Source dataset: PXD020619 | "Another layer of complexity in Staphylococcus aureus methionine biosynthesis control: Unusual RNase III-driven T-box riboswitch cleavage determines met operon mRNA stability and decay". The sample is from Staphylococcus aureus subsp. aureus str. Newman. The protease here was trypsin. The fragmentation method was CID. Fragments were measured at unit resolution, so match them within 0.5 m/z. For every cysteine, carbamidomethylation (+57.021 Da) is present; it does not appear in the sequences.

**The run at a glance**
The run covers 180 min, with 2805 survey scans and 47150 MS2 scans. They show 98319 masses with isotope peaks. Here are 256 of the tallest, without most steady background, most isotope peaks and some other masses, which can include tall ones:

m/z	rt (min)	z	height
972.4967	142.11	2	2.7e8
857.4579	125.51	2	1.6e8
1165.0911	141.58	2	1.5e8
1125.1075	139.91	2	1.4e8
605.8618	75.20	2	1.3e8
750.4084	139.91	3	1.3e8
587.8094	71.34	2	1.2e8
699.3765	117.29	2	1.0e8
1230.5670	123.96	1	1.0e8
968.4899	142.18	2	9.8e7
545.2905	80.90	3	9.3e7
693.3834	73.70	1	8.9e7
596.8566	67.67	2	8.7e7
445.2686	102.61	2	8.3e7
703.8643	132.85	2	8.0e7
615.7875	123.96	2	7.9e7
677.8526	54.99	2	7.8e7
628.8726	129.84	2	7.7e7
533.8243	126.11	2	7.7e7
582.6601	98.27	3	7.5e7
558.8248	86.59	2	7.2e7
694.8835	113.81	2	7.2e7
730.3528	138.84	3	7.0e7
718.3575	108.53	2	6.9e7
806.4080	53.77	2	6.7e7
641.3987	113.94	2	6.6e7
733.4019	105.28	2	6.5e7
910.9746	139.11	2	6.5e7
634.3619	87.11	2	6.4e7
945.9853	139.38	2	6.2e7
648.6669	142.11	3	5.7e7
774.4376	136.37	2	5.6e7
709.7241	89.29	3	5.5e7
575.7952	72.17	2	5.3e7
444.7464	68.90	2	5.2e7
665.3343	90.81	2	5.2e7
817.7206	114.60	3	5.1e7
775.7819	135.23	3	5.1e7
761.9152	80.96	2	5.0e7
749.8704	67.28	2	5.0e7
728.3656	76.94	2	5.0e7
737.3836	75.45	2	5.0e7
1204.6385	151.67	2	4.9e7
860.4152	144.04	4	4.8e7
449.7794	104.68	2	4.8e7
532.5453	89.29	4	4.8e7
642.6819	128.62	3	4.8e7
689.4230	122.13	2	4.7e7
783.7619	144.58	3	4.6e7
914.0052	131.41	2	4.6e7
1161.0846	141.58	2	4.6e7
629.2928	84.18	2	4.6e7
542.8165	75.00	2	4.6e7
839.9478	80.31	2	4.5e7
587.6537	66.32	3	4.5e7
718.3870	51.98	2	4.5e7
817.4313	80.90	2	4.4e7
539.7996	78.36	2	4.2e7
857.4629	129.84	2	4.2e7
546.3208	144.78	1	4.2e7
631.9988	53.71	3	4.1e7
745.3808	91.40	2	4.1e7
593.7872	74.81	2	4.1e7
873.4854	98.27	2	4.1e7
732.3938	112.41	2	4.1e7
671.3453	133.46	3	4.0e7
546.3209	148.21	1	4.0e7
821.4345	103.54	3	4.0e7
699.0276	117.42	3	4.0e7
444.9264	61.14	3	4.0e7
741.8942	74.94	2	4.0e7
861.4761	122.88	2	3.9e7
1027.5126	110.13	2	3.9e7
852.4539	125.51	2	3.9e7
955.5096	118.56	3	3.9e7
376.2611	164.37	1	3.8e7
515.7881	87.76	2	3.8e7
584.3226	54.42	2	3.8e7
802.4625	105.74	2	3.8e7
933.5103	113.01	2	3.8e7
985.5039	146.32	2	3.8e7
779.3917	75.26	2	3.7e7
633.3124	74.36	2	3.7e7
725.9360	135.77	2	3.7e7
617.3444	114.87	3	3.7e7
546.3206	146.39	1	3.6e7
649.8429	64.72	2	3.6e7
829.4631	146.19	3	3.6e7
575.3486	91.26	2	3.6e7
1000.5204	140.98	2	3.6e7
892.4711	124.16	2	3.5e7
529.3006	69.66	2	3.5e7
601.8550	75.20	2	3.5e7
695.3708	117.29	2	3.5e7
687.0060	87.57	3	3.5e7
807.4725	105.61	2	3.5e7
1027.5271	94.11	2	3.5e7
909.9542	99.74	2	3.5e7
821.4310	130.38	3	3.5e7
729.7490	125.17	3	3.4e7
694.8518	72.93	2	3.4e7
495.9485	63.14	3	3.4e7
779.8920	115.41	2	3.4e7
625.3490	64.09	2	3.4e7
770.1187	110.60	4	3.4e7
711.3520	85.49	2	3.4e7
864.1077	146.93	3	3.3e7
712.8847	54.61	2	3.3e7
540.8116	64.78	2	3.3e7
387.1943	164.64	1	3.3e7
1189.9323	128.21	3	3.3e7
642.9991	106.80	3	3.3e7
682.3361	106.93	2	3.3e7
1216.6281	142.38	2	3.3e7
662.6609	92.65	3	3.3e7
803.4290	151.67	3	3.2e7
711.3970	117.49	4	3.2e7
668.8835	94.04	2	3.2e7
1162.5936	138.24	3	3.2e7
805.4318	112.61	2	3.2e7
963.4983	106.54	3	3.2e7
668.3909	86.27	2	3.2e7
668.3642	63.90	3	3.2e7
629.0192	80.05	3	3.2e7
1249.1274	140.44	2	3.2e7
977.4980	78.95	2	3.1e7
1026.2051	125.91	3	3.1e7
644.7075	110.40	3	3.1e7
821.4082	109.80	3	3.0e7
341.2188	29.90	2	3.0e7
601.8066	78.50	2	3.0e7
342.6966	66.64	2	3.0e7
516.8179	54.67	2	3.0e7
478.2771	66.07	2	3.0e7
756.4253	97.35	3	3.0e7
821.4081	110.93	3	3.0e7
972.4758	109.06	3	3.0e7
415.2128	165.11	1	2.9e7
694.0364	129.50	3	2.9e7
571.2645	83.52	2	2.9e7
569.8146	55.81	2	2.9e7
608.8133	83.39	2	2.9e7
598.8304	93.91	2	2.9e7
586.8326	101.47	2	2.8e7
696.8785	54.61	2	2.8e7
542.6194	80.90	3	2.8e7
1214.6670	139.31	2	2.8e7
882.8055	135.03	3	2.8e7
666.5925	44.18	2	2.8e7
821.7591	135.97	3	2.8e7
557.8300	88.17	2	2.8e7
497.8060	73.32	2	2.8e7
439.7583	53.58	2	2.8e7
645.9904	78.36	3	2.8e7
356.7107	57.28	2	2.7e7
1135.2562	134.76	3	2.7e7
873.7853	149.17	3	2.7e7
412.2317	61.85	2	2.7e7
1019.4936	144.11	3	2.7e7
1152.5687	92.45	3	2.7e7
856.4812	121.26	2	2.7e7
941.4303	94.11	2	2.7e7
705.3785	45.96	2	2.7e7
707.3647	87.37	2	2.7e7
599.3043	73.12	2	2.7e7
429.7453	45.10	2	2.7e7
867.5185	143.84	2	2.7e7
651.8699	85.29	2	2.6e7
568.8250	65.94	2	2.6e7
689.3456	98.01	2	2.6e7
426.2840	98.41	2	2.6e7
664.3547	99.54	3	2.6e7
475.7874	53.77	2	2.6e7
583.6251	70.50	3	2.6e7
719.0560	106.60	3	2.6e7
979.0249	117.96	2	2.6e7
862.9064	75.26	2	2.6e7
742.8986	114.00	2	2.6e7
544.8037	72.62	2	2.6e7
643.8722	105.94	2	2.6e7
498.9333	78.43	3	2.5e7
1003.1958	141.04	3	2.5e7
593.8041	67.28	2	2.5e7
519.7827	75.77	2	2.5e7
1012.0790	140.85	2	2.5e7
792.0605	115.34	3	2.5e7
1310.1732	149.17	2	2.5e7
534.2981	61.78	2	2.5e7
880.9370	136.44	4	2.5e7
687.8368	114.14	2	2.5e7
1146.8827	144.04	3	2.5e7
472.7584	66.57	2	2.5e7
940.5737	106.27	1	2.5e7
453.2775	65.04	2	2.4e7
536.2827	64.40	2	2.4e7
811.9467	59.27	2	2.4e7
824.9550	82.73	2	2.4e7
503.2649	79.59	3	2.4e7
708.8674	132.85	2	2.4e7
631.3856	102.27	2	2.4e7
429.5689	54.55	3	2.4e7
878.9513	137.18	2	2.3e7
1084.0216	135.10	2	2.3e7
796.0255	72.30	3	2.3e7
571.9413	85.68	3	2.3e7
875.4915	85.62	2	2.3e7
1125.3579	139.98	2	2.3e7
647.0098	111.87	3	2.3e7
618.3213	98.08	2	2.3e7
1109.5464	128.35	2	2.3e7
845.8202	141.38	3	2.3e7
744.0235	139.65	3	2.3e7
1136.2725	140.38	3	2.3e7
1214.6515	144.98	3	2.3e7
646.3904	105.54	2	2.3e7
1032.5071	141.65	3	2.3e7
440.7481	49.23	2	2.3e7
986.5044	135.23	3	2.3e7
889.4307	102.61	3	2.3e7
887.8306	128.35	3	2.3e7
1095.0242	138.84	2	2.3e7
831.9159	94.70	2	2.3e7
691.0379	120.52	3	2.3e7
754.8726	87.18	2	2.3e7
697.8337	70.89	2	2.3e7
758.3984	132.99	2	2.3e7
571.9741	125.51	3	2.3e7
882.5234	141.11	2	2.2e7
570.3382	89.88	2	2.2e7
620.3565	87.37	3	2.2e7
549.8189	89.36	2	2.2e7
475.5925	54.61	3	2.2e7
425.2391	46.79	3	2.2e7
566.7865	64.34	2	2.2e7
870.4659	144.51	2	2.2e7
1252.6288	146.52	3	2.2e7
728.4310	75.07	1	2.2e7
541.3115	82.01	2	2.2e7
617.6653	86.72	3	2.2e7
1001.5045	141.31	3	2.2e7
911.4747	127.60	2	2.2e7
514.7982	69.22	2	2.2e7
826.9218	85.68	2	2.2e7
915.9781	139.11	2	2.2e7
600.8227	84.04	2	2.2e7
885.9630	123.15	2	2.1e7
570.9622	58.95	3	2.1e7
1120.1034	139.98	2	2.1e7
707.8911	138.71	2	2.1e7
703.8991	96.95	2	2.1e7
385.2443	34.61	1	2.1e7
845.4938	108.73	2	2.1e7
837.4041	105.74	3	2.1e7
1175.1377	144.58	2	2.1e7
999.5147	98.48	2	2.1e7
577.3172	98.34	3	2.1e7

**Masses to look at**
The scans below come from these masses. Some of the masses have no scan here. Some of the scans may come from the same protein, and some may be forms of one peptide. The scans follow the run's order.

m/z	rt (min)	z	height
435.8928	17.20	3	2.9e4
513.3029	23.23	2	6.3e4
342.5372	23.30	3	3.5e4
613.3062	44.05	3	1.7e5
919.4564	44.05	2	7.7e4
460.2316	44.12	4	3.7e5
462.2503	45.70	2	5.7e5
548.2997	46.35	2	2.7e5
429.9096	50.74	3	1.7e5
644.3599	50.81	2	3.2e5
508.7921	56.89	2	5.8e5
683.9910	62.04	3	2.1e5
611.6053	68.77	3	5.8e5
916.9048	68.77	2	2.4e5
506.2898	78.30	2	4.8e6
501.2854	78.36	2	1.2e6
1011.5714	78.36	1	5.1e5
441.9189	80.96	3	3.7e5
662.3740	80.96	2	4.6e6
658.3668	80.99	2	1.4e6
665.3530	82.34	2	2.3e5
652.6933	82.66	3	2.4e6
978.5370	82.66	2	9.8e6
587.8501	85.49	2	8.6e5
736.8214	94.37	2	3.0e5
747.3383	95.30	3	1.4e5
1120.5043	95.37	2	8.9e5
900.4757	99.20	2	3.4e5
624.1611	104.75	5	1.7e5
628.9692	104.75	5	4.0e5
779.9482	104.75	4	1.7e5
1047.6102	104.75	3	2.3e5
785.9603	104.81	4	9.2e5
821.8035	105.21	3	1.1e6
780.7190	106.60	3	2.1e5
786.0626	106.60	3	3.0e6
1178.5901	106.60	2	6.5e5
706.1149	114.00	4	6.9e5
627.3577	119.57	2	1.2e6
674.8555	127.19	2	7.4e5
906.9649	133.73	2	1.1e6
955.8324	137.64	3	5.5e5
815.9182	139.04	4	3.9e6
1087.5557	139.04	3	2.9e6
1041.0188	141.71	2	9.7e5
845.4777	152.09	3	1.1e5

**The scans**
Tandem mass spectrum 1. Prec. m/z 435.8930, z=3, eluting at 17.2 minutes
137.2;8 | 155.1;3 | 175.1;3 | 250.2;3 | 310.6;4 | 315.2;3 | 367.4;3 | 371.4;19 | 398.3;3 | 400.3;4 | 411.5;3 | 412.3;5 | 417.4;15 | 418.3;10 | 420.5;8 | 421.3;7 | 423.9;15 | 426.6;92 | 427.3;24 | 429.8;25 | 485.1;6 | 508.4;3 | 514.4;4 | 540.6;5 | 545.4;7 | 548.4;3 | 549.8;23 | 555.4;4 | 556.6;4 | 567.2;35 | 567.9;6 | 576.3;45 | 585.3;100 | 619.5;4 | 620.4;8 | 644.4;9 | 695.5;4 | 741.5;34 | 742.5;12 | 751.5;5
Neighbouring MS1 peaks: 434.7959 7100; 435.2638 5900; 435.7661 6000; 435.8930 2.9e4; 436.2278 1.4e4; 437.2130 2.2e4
Possible peptides:
#1 K[+8.0142]AEEQER[+10.0083]FDK[+8.0142] 99%
Source protein: succinate dehydrogenase (sdhA, A0A0H3K851)
Interpreted peaks:
mz,ion
137.2,y1-H2O
155.1,y1
400.3,y3-NH3
417.4,y3
420.5,y6^2+
549.8,y8^2+
567.2,b9-H2O^2+
576.3,b9^2+
585.3,y9^2+

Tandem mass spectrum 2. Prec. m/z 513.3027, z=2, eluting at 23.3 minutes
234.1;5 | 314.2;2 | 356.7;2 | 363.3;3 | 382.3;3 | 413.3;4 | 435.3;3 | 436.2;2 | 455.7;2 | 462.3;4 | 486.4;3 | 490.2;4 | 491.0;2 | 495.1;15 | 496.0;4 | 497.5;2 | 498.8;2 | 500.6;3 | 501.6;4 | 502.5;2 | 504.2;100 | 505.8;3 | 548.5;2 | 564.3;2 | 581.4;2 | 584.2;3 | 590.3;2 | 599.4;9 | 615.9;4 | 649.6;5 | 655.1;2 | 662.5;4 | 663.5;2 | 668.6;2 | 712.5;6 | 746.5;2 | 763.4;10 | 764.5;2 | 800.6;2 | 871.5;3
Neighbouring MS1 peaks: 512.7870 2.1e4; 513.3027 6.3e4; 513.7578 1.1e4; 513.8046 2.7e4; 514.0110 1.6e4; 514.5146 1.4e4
Possible peptides:
#1 EAILHVHAK[+8.0142] 99%
Source protein: ATP-dependent zinc metalloprotease FtsH (ftsH, A0A0H3KEJ6)
Interpreted peaks:
mz,ion
314.2,b3
363.3,y3
413.3,y7^2+
462.3,y4
504.2,parent-H2O^2+
564.3,b5
581.4,y5-H2O
599.4,y5
712.5,y6
800.6,b7
871.5,b8

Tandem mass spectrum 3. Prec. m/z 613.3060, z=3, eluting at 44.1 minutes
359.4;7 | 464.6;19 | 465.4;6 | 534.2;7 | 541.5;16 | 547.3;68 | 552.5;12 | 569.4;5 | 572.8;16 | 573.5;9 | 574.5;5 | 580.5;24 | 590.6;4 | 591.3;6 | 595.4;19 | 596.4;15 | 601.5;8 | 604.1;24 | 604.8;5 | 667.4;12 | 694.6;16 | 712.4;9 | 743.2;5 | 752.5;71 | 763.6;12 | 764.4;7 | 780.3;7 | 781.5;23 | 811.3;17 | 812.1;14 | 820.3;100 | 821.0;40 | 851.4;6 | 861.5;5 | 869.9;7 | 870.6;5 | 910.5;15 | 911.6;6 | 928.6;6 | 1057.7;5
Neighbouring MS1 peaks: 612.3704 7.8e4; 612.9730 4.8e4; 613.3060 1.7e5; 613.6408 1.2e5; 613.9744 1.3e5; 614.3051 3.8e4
Possible peptides:
#1 VVK[+8.0142]DEDSEFNDGK[+8.0142]FGK[+8.0142] 99%
Source protein: ATP-dependent zinc metalloprotease FtsH (ftsH, A0A0H3KEJ6)
Interpreted peaks:
mz,ion
359.4,y3
464.6,y8^2+
547.3,y14^3+
552.5,y5
572.8,y10^2+
580.5,y15^3+
667.4,y6
752.5,y13^2+
763.6,y7-H2O or b7-H2O
781.5,y7 or b7
820.3,y14^2+
869.9,y15^2+
910.5,b8
911.6,b8 iso1
928.6,y8

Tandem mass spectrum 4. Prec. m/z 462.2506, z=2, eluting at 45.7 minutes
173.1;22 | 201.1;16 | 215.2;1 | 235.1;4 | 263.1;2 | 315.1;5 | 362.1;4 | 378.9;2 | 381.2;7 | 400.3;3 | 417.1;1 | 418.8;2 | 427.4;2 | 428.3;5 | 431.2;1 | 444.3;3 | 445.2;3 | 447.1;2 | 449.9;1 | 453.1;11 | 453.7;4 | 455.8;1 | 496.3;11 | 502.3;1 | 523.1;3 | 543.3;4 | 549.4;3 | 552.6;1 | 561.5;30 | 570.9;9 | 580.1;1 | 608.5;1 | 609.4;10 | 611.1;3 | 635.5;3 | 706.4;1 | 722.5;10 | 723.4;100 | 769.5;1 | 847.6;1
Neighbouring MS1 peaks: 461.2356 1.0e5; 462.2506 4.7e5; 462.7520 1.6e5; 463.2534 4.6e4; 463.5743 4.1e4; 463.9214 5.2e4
Possible peptides:
#1 SINIDPEK[+8.0142] 99%
Source protein: Uncharacterized protein (NWMN_1196, A0A0H3KG60)
Interpreted peaks:
mz,ion
173.1,a2
201.1,b2
315.1,b3
362.1,y6^2+
381.2,y3
400.3,a4
418.8,y7^2+
428.3,b4
453.1,parent-H2O^2+
496.3,y4
543.3,b5
609.4,y5
723.4,y6

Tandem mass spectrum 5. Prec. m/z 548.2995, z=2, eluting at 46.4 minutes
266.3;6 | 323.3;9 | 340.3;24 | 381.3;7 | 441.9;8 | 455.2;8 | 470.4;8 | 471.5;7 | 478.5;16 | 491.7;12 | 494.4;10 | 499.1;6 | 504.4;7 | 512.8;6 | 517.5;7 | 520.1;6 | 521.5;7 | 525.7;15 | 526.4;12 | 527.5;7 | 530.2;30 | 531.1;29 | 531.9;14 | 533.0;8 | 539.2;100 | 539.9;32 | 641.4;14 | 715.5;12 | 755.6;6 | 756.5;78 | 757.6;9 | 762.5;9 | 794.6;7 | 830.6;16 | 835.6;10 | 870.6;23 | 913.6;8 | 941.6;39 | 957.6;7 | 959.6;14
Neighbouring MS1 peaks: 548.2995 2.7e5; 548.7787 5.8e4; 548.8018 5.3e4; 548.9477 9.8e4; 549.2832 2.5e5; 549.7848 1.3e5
Possible peptides:
#1 VR[+10.0083]DLFDNAK[+8.0142] 99%
Source protein: ATP-dependent zinc metalloprotease FtsH (ftsH, A0A0H3KEJ6)
Interpreted peaks:
mz,ion
266.3,b2
323.3,y3-NH3
340.3,y3
381.3,b3
455.2,y4
494.4,b4
539.2,parent-H2O^2+
641.4,b5
715.5,y6
756.5,b6
757.6,b6 iso1
830.6,y7
870.6,b7
913.6,a8
941.6,b8

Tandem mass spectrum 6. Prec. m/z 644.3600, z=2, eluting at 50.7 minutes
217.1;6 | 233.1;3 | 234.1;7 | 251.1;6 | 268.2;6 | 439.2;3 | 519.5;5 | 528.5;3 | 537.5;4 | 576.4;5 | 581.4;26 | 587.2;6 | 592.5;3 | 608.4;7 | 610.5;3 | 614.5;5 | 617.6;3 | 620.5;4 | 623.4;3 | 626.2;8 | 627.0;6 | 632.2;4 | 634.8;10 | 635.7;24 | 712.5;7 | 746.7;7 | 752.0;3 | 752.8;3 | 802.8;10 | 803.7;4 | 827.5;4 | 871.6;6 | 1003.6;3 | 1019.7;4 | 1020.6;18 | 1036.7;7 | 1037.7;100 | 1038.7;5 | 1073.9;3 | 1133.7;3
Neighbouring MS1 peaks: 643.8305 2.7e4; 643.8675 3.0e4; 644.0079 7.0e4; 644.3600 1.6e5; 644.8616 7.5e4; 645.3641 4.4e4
Possible peptides:
#1 NK[+8.0142]PLDETVDLK[+8.0142] 99%
Source protein: ATP-dependent zinc metalloprotease FtsH (ftsH, A0A0H3KEJ6)
Interpreted peaks:
mz,ion
233.1,b2-H2O
234.1,b2-NH3
268.2,y2
519.5,y9^2+
576.4,b5
635.7,parent-H2O^2+
712.5,y6
827.5,y7
1003.6,b9-NH3
1019.7,y9-H2O
1020.6,b9
1037.7,y9
1038.7,y9 iso1
1133.7,b10

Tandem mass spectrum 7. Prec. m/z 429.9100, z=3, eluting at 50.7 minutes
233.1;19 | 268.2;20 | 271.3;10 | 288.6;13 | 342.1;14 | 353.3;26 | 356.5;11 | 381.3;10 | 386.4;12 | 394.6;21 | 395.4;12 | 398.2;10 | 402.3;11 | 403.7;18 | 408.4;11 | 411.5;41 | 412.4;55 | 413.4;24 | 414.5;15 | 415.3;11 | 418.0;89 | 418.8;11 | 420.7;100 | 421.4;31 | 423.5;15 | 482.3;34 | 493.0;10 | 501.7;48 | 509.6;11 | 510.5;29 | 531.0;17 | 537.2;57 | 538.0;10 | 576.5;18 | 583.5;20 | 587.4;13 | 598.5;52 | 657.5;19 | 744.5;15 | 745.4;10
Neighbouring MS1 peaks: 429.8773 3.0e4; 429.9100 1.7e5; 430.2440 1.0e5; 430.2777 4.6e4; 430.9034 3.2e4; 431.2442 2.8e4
Possible peptides:
#1 NK[+8.0142]PLDETVDLK[+8.0142] 99%
Source protein: ATP-dependent zinc metalloprotease FtsH (ftsH, A0A0H3KEJ6)
Interpreted peaks:
mz,ion
268.2,y2
288.6,b5^2+
353.3,b6^2+
403.7,b7^2+
482.3,y4
576.5,b5
583.5,y5
587.4,y10^2+

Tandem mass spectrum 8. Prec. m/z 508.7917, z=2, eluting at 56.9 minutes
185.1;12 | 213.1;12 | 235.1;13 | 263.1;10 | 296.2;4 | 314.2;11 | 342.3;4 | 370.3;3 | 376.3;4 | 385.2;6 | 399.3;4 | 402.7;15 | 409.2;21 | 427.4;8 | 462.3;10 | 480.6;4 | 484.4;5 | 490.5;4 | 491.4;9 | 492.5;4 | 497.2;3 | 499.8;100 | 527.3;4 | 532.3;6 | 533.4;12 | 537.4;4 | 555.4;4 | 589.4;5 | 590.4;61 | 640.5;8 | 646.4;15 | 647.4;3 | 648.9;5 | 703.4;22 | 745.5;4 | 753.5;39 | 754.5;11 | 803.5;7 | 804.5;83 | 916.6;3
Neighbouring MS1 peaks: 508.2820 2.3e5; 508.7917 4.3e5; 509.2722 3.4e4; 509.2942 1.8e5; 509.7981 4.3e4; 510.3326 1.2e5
Possible peptides:
#1 VITIGAYNR[+10.0083] 99%
Source protein: succinate dehydrogenase (sdhA, A0A0H3K851)
Interpreted peaks:
mz,ion
185.1,y1
213.1,b2
314.2,b3
399.3,a4
402.7,y7^2+
427.4,b4
462.3,y3
484.4,b5
499.8,parent-H2O^2+
533.4,y4
537.4,b6-H2O
555.4,b6
590.4,y5
703.4,y6
804.5,y7

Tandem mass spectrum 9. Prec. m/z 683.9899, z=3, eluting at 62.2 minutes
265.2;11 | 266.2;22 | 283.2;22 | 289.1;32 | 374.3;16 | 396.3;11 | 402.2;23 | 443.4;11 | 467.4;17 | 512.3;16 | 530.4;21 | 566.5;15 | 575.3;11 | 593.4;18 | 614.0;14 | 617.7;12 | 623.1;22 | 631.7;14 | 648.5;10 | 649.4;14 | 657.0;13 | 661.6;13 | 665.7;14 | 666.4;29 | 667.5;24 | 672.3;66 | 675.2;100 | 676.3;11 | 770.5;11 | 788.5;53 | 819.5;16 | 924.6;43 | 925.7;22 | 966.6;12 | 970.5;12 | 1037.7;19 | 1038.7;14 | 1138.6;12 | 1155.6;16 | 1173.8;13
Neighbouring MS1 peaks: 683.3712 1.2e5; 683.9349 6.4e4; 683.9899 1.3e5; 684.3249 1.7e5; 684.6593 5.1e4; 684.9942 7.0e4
Possible peptides:
#1 TK[+8.0142]NDEDYSSTILYNNEK[+8.0142] 80%
#2 something unlisted 20%
Source protein: ATP-dependent zinc metalloprotease FtsH (ftsH, A0A0H3KEJ6), if the peptide is right
Interpreted peaks:
mz,ion
266.2,y2-H2O
467.4,b4
512.3,y4
566.5,b10-H2O^2+
575.3,b10^2+
623.1,b11-H2O^2+
631.7,b11^2+
675.2,y5
676.3,y5 iso1
788.5,y6

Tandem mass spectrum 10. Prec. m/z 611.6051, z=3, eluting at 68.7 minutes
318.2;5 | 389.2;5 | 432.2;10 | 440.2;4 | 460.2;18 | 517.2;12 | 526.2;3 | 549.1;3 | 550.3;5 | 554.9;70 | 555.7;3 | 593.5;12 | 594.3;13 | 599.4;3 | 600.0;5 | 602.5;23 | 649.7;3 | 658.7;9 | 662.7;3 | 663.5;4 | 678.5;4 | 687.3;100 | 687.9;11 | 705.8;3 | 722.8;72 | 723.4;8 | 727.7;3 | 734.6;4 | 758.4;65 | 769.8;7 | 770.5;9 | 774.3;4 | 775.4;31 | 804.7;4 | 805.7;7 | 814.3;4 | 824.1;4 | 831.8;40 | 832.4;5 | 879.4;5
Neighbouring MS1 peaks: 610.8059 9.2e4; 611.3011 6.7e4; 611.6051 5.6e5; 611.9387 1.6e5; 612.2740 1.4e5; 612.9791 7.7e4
Possible peptides:
#1 GLFAAGECDFSQHGGNR[+10.0083] 99%
Source protein: succinate dehydrogenase (sdhA, A0A0H3K851)
Interpreted peaks:
mz,ion
318.2,b3
389.2,b4
432.2,a5
460.2,b5
517.2,b6
550.3,y5
554.9,y15^3+
594.3,y10^2+
658.7,y11^2+
687.3,y12^2+
722.8,y13^2+
758.4,y14^2+
831.8,y15^2+

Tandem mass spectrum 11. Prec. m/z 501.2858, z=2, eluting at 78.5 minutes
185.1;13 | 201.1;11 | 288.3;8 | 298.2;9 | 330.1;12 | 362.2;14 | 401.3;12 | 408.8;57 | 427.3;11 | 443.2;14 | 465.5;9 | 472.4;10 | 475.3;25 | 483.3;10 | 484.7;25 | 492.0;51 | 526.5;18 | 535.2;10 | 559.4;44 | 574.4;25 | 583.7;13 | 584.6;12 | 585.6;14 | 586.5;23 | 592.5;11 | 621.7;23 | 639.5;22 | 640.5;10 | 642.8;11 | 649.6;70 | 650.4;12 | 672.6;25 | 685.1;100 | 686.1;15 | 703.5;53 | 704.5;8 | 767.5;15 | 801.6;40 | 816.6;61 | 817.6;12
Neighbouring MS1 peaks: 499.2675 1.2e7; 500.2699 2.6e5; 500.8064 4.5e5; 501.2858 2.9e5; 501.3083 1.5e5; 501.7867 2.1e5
Possible peptides:
#1 AEEISALLR 99%
Source protein: ATP synthase subunit alpha (atpA, A6QIU9)
Interpreted peaks:
mz,ion
201.1,b2
288.3,y2
330.1,b3
401.3,y3
443.2,b4
472.4,y4
492.0,parent-H2O^2+
559.4,y5
672.6,y6
801.6,y7

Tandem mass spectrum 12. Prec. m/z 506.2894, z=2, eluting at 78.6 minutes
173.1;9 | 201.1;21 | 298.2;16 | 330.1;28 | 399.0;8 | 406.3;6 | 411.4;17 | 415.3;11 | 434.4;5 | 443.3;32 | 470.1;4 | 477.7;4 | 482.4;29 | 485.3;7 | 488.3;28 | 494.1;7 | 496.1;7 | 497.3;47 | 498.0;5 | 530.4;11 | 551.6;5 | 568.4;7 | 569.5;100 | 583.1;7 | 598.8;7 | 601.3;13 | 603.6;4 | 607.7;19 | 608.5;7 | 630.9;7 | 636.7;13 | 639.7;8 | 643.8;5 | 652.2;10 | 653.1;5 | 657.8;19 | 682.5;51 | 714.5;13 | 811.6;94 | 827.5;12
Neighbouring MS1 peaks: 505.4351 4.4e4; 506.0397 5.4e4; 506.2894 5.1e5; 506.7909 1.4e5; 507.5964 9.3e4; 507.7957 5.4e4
Against scan 11, the neutral mass is about 10.01 Da heavier. Recurring here: that scan's b2, b3 and b4. Shifted by that mass: scan 11's y2 to 298.2, y3 to 411.4, y4 to 482.4, y5 to 569.5, y6 to 682.5.
Possible peptides:
#1 AEEISALLR[+10.0083] 99%
Source protein: ATP synthase subunit alpha (atpA, A6QIU9)
Interpreted peaks:
mz,ion
173.1,a2
201.1,b2
298.2,y2
330.1,b3
406.3,y7^2+
411.4,y3
415.3,a4
443.3,b4
482.4,y4
497.3,parent-H2O^2+
530.4,b5
569.5,y5
601.3,b6
682.5,y6
714.5,b7
811.6,y7
827.5,b8

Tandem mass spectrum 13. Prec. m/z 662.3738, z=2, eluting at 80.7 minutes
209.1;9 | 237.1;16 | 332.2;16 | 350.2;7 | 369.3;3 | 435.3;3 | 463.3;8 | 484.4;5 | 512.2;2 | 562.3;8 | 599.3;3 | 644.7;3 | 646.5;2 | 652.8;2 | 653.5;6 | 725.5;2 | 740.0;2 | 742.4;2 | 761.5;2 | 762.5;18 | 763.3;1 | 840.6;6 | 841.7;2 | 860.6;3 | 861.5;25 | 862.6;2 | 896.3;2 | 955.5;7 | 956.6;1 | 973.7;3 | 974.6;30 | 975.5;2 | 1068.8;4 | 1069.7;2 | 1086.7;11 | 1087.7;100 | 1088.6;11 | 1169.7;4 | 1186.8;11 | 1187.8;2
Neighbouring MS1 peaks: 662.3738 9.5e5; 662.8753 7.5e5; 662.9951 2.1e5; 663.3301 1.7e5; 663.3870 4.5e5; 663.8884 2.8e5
Possible peptides:
#1 HVLIVYDDLTK[+8.0142] 99%
Source protein: ATP synthase subunit alpha (atpA, A6QIU9)
Interpreted peaks:
mz,ion
209.1,a2
237.1,b2
332.2,b3-H2O
350.2,b3
369.3,y3
435.3,a4
463.3,b4
484.4,y4
562.3,b5
599.3,y5
653.5,parent-H2O^2+
725.5,b6
762.5,y6
763.3,y6 iso1
840.6,b7
841.7,b7 iso1
861.5,y7
862.6,y7 iso1
955.5,b8
974.6,y8
975.5,y8 iso1
1068.8,b9
1087.7,y9
1088.6,y9 iso1
1186.8,y10
1187.8,y10 iso1

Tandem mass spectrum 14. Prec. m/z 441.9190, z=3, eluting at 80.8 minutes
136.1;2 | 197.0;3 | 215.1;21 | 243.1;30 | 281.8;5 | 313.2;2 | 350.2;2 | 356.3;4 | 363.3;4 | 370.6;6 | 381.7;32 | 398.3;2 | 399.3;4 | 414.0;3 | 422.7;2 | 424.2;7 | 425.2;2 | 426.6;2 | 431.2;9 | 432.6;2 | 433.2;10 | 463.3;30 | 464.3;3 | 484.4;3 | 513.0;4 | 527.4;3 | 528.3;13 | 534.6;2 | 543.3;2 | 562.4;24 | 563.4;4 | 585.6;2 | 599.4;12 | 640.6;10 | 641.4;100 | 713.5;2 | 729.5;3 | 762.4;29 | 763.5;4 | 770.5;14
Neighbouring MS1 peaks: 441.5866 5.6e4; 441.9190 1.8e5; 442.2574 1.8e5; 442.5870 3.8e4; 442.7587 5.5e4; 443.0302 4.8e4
The same neutral mass as scan 13, in a different charge state and at about the same time. The peaks in common include that scan's b3, b4, b5, y4, y5 and y6.
Possible peptides:
#1 HVLIVYDDLTK[+8.0142] 99%
Source protein: ATP synthase subunit alpha (atpA, A6QIU9)
Interpreted peaks:
mz,ion
136.1,immonium Y
243.1,y4^2+
281.8,b5^2+
350.2,b3
363.3,b6^2+
381.7,y6^2+
431.2,y7^2+
463.3,b4
464.3,b4 iso1
484.4,y4
562.4,b5
563.4,b5 iso1
599.4,y5
762.4,y6
763.5,y6 iso1

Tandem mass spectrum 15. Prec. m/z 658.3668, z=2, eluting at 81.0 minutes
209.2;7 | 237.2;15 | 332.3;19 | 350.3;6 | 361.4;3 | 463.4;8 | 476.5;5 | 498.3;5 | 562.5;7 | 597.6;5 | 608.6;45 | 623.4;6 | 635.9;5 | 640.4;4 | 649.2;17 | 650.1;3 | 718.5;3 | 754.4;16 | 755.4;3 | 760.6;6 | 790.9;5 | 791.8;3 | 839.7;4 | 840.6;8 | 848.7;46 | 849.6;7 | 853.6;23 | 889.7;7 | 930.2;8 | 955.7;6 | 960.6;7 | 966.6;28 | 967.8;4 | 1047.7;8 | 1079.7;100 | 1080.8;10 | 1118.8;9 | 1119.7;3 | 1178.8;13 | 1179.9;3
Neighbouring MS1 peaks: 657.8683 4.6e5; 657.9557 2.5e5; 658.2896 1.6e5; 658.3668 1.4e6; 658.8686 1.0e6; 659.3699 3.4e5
Compared with scan 13, this peptide measures about 8.01 Da lighter. Shared peaks include scan 13's b2, b3, b4, b5, b7 and b8. Shifted by that mass: that scan's y3 to 361.4, y4 to 476.5, y6 to 754.4, y7 to 853.6, y8 to 966.6.
Possible peptides:
#1 HVLIVYDDLTK 99%
Source protein: ATP synthase subunit alpha (atpA, A6QIU9)
Interpreted peaks:
mz,ion
209.2,a2
237.2,b2
332.3,b3-H2O
350.3,b3
361.4,y3
463.4,b4
476.5,y4
562.5,b5
649.2,parent-H2O^2+
754.4,y6
755.4,y6 iso1
840.6,b7
853.6,y7
955.7,b8
966.6,y8
967.8,y8 iso1
1079.7,y9
1080.8,y9 iso1
1178.8,y10
1179.9,y10 iso1

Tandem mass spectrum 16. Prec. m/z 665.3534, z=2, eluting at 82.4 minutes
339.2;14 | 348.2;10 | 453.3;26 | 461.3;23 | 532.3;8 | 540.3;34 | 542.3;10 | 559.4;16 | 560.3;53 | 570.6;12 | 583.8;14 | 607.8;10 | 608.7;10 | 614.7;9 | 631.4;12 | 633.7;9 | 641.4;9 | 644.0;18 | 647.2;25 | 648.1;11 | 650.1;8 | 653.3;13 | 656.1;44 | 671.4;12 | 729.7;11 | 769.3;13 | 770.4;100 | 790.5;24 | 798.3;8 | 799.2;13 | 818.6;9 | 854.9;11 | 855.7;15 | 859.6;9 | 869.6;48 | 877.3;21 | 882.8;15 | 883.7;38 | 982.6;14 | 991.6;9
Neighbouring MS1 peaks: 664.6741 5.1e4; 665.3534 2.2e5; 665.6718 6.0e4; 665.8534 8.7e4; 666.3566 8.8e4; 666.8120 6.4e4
Possible peptides:
#1 FAELVVMSNPSK[+8.0142] 99%
Source protein: Uncharacterized protein (NWMN_1196, A0A0H3KG60)
Interpreted peaks:
mz,ion
339.2,y3
348.2,b3
453.3,y4
461.3,b4
532.3,a5
540.3,y5
542.3,b5-H2O
560.3,b5
631.4,a6
641.4,b6-H2O
656.1,parent-H2O^2+
671.4,y6
770.4,y7
790.5,b7
869.6,y8
877.3,b8
982.6,y9
991.6,b9

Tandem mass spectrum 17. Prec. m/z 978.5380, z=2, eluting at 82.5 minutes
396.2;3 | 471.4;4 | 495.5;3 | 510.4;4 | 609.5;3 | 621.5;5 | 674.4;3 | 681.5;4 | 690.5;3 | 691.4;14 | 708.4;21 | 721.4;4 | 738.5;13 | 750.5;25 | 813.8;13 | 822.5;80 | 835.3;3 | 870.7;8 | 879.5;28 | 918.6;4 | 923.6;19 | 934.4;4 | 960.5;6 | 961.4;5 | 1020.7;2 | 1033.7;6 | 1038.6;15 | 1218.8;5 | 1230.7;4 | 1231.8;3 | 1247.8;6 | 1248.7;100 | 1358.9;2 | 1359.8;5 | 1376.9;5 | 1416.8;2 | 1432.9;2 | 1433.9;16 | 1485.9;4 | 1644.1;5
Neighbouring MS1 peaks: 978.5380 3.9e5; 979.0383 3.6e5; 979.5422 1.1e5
Possible peptides:
#1 VVNPLGQPIDGQGPINTTK[+8.0142] 99%
Source protein: ATP synthase subunit alpha (atpA, A6QIU9)
Interpreted peaks:
mz,ion
471.4,y4
495.5,a5
681.5,y6
690.5,b7-H2O
691.4,b7-NH3
708.4,b7
721.4,y7-NH3
738.5,y7
813.8,y16-H2O^2+
822.5,y16^2+
870.7,y17-H2O^2+
879.5,y17^2+
918.6,b9
923.6,y9
1020.7,y10-H2O
1033.7,b10
1038.6,y10
1218.8,b12
1230.7,y12-H2O
1247.8,a13
1248.7,y12
1358.9,y13-H2O
1359.8,y13-NH3
1376.9,y13
1416.8,y14-NH3
1433.9,y14
1485.9,b15

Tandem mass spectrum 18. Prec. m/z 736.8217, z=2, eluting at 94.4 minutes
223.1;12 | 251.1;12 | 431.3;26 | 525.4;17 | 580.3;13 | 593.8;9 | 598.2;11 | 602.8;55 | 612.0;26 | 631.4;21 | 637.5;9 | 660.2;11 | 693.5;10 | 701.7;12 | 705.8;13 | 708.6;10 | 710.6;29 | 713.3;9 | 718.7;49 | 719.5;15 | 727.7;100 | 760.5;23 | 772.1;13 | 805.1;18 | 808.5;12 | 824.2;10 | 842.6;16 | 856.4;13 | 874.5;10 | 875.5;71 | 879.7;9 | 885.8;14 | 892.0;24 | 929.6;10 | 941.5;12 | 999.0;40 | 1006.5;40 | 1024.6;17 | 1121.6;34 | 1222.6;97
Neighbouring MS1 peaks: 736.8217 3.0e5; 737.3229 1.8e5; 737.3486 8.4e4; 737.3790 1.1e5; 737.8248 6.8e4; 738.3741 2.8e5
Possible peptides:
#1 SYTDMDESIFEK[+8.0142] 99%
Source protein: succinate dehydrogenase (sdhA, A0A0H3K851)
Interpreted peaks:
mz,ion
223.1,a2
251.1,b2
431.3,y3
580.3,b5-H2O
598.2,b5
612.0,y10^2+
631.4,y5
693.5,y11^2+
713.3,b6
727.7,parent-H2O^2+
760.5,y6
824.2,b7-H2O
875.5,y7
1006.5,y8
1121.6,y9
1222.6,y10

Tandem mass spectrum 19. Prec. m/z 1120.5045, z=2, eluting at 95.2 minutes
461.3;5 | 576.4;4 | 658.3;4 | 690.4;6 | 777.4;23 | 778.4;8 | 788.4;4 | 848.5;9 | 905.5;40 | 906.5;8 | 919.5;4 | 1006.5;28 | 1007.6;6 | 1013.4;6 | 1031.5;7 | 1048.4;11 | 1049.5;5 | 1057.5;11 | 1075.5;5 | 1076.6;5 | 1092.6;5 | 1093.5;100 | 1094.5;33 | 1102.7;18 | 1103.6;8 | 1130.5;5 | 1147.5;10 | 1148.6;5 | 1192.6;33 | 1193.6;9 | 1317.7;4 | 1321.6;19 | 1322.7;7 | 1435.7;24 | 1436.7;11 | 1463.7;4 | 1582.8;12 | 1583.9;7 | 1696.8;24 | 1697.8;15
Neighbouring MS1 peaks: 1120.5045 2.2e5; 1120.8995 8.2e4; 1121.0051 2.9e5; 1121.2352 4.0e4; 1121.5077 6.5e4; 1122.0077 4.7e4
Possible peptides:
#1 VSEDINFNEVSTGASNDFER[+10.0083] 99%
Source protein: ATP-dependent zinc metalloprotease FtsH (ftsH, A0A0H3KEJ6)
Interpreted peaks:
mz,ion
461.3,y3
576.4,y4
658.3,b6
690.4,y5
777.4,y6
778.4,y6 iso1
788.4,b7-NH3
848.5,y7
905.5,y8
906.5,y8 iso1
919.5,b8
1006.5,y9
1007.6,y9 iso1
1031.5,b9-NH3
1048.4,b9
1049.5,b9 iso1
1075.5,y10-H2O
1093.5,y10
1094.5,y10 iso1
1130.5,b10-NH3
1147.5,b10
1148.6,b10 iso1
1192.6,y11
1193.6,y11 iso1
1317.7,b12-H2O
1321.6,y12
1322.7,y12 iso1
1435.7,y13
1436.7,y13 iso1
1463.7,b14
1582.8,y14
1583.9,y14 iso1
1696.8,y15
1697.8,y15 iso1

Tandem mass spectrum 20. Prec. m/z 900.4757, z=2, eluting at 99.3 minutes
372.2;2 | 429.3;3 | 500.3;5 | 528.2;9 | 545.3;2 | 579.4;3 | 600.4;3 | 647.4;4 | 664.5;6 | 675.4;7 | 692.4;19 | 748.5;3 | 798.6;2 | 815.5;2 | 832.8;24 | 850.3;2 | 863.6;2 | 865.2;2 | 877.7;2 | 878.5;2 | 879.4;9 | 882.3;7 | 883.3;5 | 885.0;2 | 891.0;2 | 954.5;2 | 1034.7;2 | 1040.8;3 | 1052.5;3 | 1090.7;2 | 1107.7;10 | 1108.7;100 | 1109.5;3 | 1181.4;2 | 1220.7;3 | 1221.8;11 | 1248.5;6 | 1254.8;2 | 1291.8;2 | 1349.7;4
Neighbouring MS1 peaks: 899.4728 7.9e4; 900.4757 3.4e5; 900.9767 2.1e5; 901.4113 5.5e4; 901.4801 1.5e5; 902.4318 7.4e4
Possible peptides: not identified

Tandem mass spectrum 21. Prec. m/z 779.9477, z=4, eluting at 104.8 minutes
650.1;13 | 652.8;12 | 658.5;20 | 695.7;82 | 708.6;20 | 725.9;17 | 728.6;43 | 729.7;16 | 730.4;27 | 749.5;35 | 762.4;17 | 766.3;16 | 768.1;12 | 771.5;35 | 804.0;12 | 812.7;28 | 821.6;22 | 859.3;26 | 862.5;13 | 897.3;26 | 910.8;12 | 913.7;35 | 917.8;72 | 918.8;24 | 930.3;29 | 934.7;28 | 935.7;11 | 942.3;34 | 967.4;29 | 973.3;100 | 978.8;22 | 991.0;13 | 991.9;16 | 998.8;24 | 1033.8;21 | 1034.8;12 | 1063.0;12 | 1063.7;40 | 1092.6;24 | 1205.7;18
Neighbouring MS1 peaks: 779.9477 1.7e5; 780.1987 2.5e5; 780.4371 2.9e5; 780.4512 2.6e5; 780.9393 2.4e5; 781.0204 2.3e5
Possible peptides:
#1 TVEVLKQDQNKPLPVEHQVLIIYALTK 99%
Source protein: ATP synthase subunit alpha (atpA, A6QIU9)
Interpreted peaks:
mz,ion
650.1,y11^2+
695.7,b18^3+
708.6,y6
728.6,b19^3+
812.7,y14^2+
821.6,y7
897.3,y23^3+
913.7,b8
917.8,y16^2+
934.7,y8
935.7,y8 iso1
973.3,y25^3+
978.8,b17^2+
1033.8,y9
1034.8,y9 iso1

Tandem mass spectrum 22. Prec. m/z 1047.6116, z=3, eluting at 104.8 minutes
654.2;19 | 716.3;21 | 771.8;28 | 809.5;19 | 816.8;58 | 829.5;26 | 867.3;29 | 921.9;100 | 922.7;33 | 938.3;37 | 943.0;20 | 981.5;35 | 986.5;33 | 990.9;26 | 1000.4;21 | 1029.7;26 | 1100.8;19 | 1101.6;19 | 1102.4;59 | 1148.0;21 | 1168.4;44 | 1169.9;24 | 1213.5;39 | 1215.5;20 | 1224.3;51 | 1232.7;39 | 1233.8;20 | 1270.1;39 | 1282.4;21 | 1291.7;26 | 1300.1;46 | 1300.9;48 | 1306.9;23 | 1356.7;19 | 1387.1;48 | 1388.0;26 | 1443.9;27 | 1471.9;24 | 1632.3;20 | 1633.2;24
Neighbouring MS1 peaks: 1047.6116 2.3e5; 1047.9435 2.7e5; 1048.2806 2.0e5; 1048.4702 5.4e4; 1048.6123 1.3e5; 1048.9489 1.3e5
Possible peptides:
#1 TVEVLK[+8.0142]QDQNK[+8.0142]PLPVEHQVLIIYALTK[+8.0142] 99%
Source protein: ATP synthase subunit alpha (atpA, A6QIU9)
Interpreted peaks:
mz,ion
654.2,y11^2+
771.8,b20^3+
809.5,b21^3+
816.8,y14^2+
921.9,b8 or y16^2+
938.3,y24^3+
943.0,y8
986.5,b17^2+
1148.0,b20-H2O^2+
1168.4,y20^2+
1169.9,y10
1213.5,b21^2+
1232.7,y21^2+
1270.1,b22^2+
1291.7,y22-H2O^2+
1300.1,b11
1306.9,y11
1387.1,b24^2+
1632.3,y14
1633.2,y14 iso1

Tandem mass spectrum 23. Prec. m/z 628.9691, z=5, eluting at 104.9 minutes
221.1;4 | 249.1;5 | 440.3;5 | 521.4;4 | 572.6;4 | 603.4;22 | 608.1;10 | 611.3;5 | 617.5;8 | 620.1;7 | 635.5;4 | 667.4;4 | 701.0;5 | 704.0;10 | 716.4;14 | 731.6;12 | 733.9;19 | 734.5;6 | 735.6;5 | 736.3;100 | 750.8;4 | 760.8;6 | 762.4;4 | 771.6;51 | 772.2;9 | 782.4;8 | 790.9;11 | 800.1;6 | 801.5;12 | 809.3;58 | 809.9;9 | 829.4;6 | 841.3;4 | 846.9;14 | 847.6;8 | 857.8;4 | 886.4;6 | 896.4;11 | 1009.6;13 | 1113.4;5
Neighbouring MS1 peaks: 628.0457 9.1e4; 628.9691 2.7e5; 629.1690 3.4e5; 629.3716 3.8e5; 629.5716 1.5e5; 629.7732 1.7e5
Possible peptides:
#1 TVEVLK[+8.0142]QDQNK[+8.0142]PLPVEHQVLIIYALTK[+8.0142] 60%
#2 something unlisted 40%
Source protein: ATP synthase subunit alpha (atpA, A6QIU9), if the peptide is right
Interpreted peaks:
mz,ion
440.3,y4
521.4,y9^2+
603.4,y5
716.4,y6
733.9,b19^3+
771.6,b20^3+
809.3,b21^3+
829.4,y7
846.9,b22^3+

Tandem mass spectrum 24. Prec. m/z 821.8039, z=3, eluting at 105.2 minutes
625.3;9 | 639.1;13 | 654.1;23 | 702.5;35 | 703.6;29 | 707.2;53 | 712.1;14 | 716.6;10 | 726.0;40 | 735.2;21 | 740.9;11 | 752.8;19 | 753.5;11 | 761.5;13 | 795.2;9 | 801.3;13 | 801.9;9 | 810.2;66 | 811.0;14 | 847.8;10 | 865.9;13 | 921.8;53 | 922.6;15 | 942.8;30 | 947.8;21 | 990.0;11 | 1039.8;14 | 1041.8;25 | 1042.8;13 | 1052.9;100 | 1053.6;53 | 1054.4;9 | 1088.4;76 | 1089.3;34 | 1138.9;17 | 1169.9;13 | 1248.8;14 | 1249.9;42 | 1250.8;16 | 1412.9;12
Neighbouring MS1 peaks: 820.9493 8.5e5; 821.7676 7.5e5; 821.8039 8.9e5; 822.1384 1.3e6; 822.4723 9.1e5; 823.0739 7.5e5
Against scan 22, the neutral mass is about 677.42 Da lighter. Shared peaks include that scan's y8, y10 and y11^2+.
Possible peptides:
#1 QDQNK[+8.0142]PLPVEHQVLIIYALTK[+8.0142] 65%
#2 something unlisted 35%
Source protein: ATP synthase subunit alpha (atpA, A6QIU9), if the peptide is right
Interpreted peaks:
mz,ion
654.1,y11^2+
712.1,b12^2+
716.6,y6
740.9,y19^3+
761.5,b13^2+
921.8,y16^2+
942.8,y8
990.0,y17^2+
1041.8,y9
1042.8,y9 iso1
1169.9,y10

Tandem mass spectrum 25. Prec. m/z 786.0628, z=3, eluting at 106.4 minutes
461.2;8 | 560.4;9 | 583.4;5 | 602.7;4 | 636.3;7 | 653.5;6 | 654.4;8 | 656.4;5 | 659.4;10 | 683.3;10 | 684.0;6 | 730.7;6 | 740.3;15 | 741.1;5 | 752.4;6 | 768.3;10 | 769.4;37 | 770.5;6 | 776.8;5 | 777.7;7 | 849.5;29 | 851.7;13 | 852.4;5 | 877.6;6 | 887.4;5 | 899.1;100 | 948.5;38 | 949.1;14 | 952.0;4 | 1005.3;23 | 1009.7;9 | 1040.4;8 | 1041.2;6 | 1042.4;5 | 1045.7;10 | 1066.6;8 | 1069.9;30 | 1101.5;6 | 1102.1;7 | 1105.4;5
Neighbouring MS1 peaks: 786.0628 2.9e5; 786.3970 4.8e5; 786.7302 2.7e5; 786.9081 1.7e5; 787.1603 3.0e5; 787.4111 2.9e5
Relative to scan 16, this peptide measures about 1026.47 Da heavier. Shared peaks include scan 16's b4, b5 and b8.
Possible peptides:
#1 FAELVVMSNPSK[+8.0142]FEDAEDIAK[+8.0142] 99%
Source protein: Uncharacterized protein (NWMN_1196, A0A0H3KG60)
Interpreted peaks:
mz,ion
461.2,b4
560.4,b5
583.4,y5
636.3,y6-H2O
654.4,y6
656.4,b12^2+
659.4,b6
683.3,y12^2+
740.3,y13^2+
752.4,y7-NH3
769.4,y7
770.5,y7 iso1
849.5,y15^2+ or a8
851.7,b15^2+
877.6,b8
899.1,y16^2+
948.5,y17^2+
952.0,b17^2+
1005.3,y18^2+
1009.7,b18^2+
1045.7,y9
1069.9,y19^2+
1105.4,y20^2+

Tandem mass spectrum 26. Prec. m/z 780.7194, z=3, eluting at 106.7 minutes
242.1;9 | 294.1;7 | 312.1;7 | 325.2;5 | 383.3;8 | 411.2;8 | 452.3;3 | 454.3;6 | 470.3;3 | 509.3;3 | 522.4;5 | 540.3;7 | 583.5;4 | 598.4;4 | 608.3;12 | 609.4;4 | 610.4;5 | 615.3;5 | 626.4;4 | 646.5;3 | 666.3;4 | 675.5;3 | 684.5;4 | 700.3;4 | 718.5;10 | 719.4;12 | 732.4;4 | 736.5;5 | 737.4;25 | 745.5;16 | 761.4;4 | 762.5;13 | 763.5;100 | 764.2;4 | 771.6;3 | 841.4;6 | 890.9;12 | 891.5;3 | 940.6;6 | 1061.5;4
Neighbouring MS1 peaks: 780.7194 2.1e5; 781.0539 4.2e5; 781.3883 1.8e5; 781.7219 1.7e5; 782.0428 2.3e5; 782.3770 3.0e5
Against scan 25, the neutral mass is about 16.03 Da lighter. Shifted by that mass, divided by the ion's charge: scan 25's y12^2+ to 675.5, y13^2+ to 732.4, y16^2+ to 890.9, y17^2+ to 940.6, y19^2+ to 1061.5.
Possible peptides:
#1 FAELVVMSNPSKFEDAEDIAK 90%
Source protein: Uncharacterized protein (NWMN_1196, A0A0H3KG60)
Interpreted peaks:
mz,ion
583.5,y10^2+
646.5,y6
675.5,y12^2+
732.4,y13^2+
761.4,y7
762.5,a7
841.4,y15^2+
890.9,y16^2+
940.6,y17^2+
1061.5,y19^2+

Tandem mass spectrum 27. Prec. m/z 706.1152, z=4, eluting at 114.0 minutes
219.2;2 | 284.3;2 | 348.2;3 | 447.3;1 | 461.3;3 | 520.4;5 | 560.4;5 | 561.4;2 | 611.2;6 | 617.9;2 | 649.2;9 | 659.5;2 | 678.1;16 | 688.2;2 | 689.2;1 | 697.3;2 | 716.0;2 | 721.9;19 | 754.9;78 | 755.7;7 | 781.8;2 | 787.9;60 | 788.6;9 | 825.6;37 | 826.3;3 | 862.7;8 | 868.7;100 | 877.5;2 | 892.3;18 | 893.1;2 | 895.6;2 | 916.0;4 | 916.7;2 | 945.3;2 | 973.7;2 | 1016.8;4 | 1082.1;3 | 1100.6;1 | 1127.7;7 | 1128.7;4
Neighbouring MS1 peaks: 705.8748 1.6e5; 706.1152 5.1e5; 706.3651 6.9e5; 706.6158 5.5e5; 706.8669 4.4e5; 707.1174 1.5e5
Compared with scan 25, the neutral mass is about 465.27 Da heavier. Recurring here: that scan's b4, b5, b6 and b8. Moved by the same mass, divided by the ion's charge: scan 25's y12^2+ to 916.0 (y16^2+ here).
Possible peptides:
#1 FAELVVMSNPSK[+8.0142]FEDAEDIAK[+8.0142]ESLK[+8.0142] 90%
Source protein: Uncharacterized protein (NWMN_1196, A0A0H3KG60)
Interpreted peaks:
mz,ion
219.2,b2
348.2,b3
461.3,b4
560.4,b5
561.4,b5 iso1
611.2,y16^3+
617.9,y11^2+
649.2,y17^3+
659.5,b6
678.1,y18^3+
721.9,y19^3+
754.9,y20^3+
787.9,y21^3+
825.6,y22^3+
862.7,y23-H2O^3+
868.7,y23^3+
877.5,b8
892.3,y24^3+
916.0,y16^2+
1016.8,y18^2+
1082.1,y19^2+

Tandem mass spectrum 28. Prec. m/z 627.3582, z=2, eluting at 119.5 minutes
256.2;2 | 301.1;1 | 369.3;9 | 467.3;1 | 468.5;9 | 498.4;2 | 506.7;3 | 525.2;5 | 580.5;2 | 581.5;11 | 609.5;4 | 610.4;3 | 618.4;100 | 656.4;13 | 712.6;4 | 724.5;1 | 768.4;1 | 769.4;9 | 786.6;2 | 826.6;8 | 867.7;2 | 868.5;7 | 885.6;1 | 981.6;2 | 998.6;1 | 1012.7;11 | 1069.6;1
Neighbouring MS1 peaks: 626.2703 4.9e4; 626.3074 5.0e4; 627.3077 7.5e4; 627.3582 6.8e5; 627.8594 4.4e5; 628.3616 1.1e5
Possible peptides:
#1 QLWNMLVLAR[+10.0083] 99%
Source protein: succinate dehydrogenase (sdhA, A0A0H3K851)
Interpreted peaks:
mz,ion
369.3,y3
468.5,y4
506.7,y8^2+
525.2,b4-NH3
581.5,y5
618.4,parent-H2O^2+
656.4,b5-NH3
712.6,y6
769.4,b6-NH3
786.6,b6
826.6,y7
868.5,b7-NH3
885.6,b7
981.6,b8-NH3
998.6,b8
1012.7,y8

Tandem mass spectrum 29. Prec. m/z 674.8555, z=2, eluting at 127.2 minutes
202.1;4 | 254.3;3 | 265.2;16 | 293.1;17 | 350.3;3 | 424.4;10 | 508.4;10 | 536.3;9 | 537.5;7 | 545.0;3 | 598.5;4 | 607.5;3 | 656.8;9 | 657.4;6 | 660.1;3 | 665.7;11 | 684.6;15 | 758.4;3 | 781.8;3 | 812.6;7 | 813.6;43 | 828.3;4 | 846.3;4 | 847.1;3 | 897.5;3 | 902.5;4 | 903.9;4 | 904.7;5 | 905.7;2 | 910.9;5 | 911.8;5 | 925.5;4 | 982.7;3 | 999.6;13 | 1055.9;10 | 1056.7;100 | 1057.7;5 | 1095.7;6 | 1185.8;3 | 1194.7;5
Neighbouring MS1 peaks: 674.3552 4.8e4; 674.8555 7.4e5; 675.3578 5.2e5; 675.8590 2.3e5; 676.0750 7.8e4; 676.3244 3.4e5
Possible peptides:
#1 YEGWEFLGIVK[+8.0142] 99%
Source protein: succinate dehydrogenase (sdhA, A0A0H3K851)
Interpreted peaks:
mz,ion
254.3,y2
265.2,a2
293.1,b2
350.3,b3
424.4,y4
508.4,a4
536.3,b4
665.7,parent-H2O^2+
684.6,y6
813.6,y7
897.5,a7
925.5,b7
999.6,y8
1056.7,y9
1057.7,y9 iso1
1095.7,b9
1185.8,y10
1194.7,b10

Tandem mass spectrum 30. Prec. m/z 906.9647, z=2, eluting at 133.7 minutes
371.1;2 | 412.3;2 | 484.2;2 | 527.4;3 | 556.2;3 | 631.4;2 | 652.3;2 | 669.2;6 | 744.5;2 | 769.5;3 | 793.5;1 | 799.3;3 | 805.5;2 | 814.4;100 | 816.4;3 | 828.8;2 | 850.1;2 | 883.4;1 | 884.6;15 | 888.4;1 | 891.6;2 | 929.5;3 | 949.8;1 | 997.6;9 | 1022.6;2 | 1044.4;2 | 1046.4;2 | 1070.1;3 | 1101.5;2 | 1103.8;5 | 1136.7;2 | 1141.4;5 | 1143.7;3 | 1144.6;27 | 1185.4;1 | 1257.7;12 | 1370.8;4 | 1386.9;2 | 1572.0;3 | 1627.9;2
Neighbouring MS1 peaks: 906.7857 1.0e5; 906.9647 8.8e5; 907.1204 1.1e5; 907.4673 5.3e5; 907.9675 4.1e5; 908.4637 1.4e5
Possible peptides:
#1 NAPCIIFIDEIDAVGR[+10.0083] 99%
Source protein: ATP-dependent zinc metalloprotease FtsH (ftsH, A0A0H3KEJ6)
Interpreted peaks:
mz,ion
412.3,y4
527.4,y5
556.2,b5
769.5,y7
799.3,b7-NH3
805.5,y14-H2O^2+
814.4,y14^2+
816.4,b7
850.1,y15^2+
884.6,y8
929.5,b8
997.6,y9
1144.6,y10
1257.7,y11
1370.8,y12
1572.0,b14
1627.9,y14

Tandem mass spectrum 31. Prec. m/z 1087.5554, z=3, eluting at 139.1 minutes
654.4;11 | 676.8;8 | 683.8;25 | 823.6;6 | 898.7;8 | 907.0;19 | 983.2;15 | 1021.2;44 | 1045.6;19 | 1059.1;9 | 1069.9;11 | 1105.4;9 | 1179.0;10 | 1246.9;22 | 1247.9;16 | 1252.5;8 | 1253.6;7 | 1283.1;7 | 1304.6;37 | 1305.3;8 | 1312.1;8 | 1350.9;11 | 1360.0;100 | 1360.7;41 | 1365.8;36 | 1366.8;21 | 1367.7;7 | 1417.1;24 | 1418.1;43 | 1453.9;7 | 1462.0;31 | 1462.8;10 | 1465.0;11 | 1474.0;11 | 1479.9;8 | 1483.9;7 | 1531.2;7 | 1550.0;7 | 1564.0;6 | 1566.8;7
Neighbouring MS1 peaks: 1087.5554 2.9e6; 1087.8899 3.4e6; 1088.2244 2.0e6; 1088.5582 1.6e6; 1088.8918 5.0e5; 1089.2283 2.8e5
Compared with scan 25, the neutral mass is about 904.48 Da heavier. The peaks in common include scan 25's y6, y9, y19^2+ and y20^2+. Moved by the same mass, divided by the ion's charge: scan 25's b6 to 1564.0 (b14 here), b18^2+ to 1462.0 (b26^2+ here).
Possible peptides:
#1 SINIDPEK[+8.0142]FAELVVMSNPSK[+8.0142]FEDAEDIAK[+8.0142] 99%
Source protein: Uncharacterized protein (NWMN_1196, A0A0H3KG60)
Interpreted peaks:
mz,ion
654.4,y6
683.8,b12^2+ or y12^2+
898.7,y8 or y16^2+
907.0,y24^3+
983.2,y26^3+
1021.2,y27^3+
1045.6,y9
1069.9,y19^2+
1105.4,y20^2+
1179.0,y21^2+
1246.9,y22^2+ or b22^2+
1304.6,b23^2+
1350.9,y24-H2O^2+
1360.0,y24^2+
1365.8,y12 or b12
1417.1,y25^2+
1462.0,b26^2+
1465.0,y26-H2O^2+ or b13
1474.0,y26^2+
1479.9,y13
1564.0,b14
1566.8,y14

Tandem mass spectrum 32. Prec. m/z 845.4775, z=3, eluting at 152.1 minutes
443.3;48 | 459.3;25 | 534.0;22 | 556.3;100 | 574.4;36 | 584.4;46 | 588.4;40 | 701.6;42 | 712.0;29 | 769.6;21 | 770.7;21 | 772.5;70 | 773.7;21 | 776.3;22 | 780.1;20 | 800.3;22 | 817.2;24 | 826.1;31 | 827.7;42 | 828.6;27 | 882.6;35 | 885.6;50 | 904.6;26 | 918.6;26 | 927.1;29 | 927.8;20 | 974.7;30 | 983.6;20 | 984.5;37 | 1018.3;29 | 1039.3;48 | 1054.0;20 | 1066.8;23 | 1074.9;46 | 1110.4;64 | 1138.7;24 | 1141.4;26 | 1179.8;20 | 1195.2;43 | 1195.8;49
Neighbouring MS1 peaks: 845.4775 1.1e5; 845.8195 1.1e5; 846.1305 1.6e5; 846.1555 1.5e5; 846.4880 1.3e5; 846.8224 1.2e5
Possible peptides: unidentified

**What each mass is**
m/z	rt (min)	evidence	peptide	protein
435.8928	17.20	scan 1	K[+8.0142]AEEQER[+10.0083]FDK[+8.0142]	sdhA
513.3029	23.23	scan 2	EAILHVHAK[+8.0142]	ftsH
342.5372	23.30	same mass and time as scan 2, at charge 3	EAILHVHAK[+8.0142]	ftsH
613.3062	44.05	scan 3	VVK[+8.0142]DEDSEFNDGK[+8.0142]FGK[+8.0142]	ftsH
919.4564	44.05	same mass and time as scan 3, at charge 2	VVK[+8.0142]DEDSEFNDGK[+8.0142]FGK[+8.0142]	ftsH
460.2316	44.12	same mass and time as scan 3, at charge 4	VVK[+8.0142]DEDSEFNDGK[+8.0142]FGK[+8.0142]	ftsH
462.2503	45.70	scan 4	SINIDPEK[+8.0142]	Uncharacterized protein (A0A0H3KG60)
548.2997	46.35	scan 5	VR[+10.0083]DLFDNAK[+8.0142]	ftsH
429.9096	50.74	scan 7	NK[+8.0142]PLDETVDLK[+8.0142]	ftsH
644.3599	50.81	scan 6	NK[+8.0142]PLDETVDLK[+8.0142]	ftsH
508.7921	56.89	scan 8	VITIGAYNR[+10.0083]	sdhA
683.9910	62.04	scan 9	TK[+8.0142]NDEDYSSTILYNNEK[+8.0142] (uncertain)	ftsH, if the peptide is right
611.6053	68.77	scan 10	GLFAAGECDFSQHGGNR[+10.0083]	sdhA
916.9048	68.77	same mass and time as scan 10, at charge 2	GLFAAGECDFSQHGGNR[+10.0083]	sdhA
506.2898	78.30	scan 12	AEEISALLR[+10.0083]	atpA
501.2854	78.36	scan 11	AEEISALLR	atpA
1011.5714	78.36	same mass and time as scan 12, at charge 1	AEEISALLR[+10.0083]	atpA
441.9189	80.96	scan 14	HVLIVYDDLTK[+8.0142]	atpA
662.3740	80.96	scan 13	HVLIVYDDLTK[+8.0142]	atpA
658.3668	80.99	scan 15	HVLIVYDDLTK	atpA
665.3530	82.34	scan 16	FAELVVMSNPSK[+8.0142]	Uncharacterized protein (A0A0H3KG60)
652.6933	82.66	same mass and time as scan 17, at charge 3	VVNPLGQPIDGQGPINTTK[+8.0142]	atpA
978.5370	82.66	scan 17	VVNPLGQPIDGQGPINTTK[+8.0142]	atpA
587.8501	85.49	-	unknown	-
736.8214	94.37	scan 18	SYTDMDESIFEK[+8.0142]	sdhA
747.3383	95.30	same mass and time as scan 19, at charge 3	VSEDINFNEVSTGASNDFER[+10.0083]	ftsH
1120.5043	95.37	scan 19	VSEDINFNEVSTGASNDFER[+10.0083]	ftsH
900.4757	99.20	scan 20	unknown	-
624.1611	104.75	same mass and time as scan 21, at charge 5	TVEVLKQDQNKPLPVEHQVLIIYALTK	atpA
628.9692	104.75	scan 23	TVEVLK[+8.0142]QDQNK[+8.0142]PLPVEHQVLIIYALTK[+8.0142] (uncertain)	atpA, if the peptide is right
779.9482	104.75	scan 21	TVEVLKQDQNKPLPVEHQVLIIYALTK	atpA
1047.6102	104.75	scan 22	TVEVLK[+8.0142]QDQNK[+8.0142]PLPVEHQVLIIYALTK[+8.0142]	atpA
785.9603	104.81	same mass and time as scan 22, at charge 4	TVEVLK[+8.0142]QDQNK[+8.0142]PLPVEHQVLIIYALTK[+8.0142]	atpA
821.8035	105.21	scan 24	QDQNK[+8.0142]PLPVEHQVLIIYALTK[+8.0142] (uncertain)	atpA, if the peptide is right
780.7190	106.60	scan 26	FAELVVMSNPSKFEDAEDIAK	Uncharacterized protein (A0A0H3KG60)
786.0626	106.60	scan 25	FAELVVMSNPSK[+8.0142]FEDAEDIAK[+8.0142]	Uncharacterized protein (A0A0H3KG60)
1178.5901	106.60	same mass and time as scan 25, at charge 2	FAELVVMSNPSK[+8.0142]FEDAEDIAK[+8.0142]	Uncharacterized protein (A0A0H3KG60)
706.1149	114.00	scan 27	FAELVVMSNPSK[+8.0142]FEDAEDIAK[+8.0142]ESLK[+8.0142]	Uncharacterized protein (A0A0H3KG60)
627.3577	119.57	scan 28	QLWNMLVLAR[+10.0083]	sdhA
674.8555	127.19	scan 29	YEGWEFLGIVK[+8.0142]	sdhA
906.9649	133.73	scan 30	NAPCIIFIDEIDAVGR[+10.0083]	ftsH
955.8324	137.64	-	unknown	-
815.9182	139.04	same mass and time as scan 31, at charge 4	SINIDPEK[+8.0142]FAELVVMSNPSK[+8.0142]FEDAEDIAK[+8.0142]	Uncharacterized protein (A0A0H3KG60)
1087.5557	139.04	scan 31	SINIDPEK[+8.0142]FAELVVMSNPSK[+8.0142]FEDAEDIAK[+8.0142]	Uncharacterized protein (A0A0H3KG60)
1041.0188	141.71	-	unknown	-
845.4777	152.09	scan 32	unknown	-

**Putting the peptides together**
- Scans 1, 8, 10, 18, 28 and 29: 6 peptides of succinate dehydrogenase (sdhA, A0A0H3K851). These scans cover residues 155-165, 370-386, 416-427, 429-438 and 507-525 of its 588 residues.
- Scans 2, 3, 5, 6, 7, 19 and 30: 6 peptides of ATP-dependent zinc metalloprotease FtsH (ftsH, A0A0H3KEJ6). These scans cover residues 246-254, 256-271, 341-360, 487-506 and 619-634 of its 697 residues. Scan 9 may belong here too.
- Scans 4, 16, 25, 26, 27 and 31: 5 peptides of Uncharacterized protein (NWMN_1196, A0A0H3KG60). These scans cover residues 2-34 of its 71 residues.
- Scans 11, 12, 13, 14, 15, 17, 21 and 22: 4 peptides of ATP synthase subunit alpha (atpA, A6QIU9). These scans cover residues 5-13, 107-125, 255-265 and 416-442 of its 502 residues. Scans 23 and 24 may belong here too.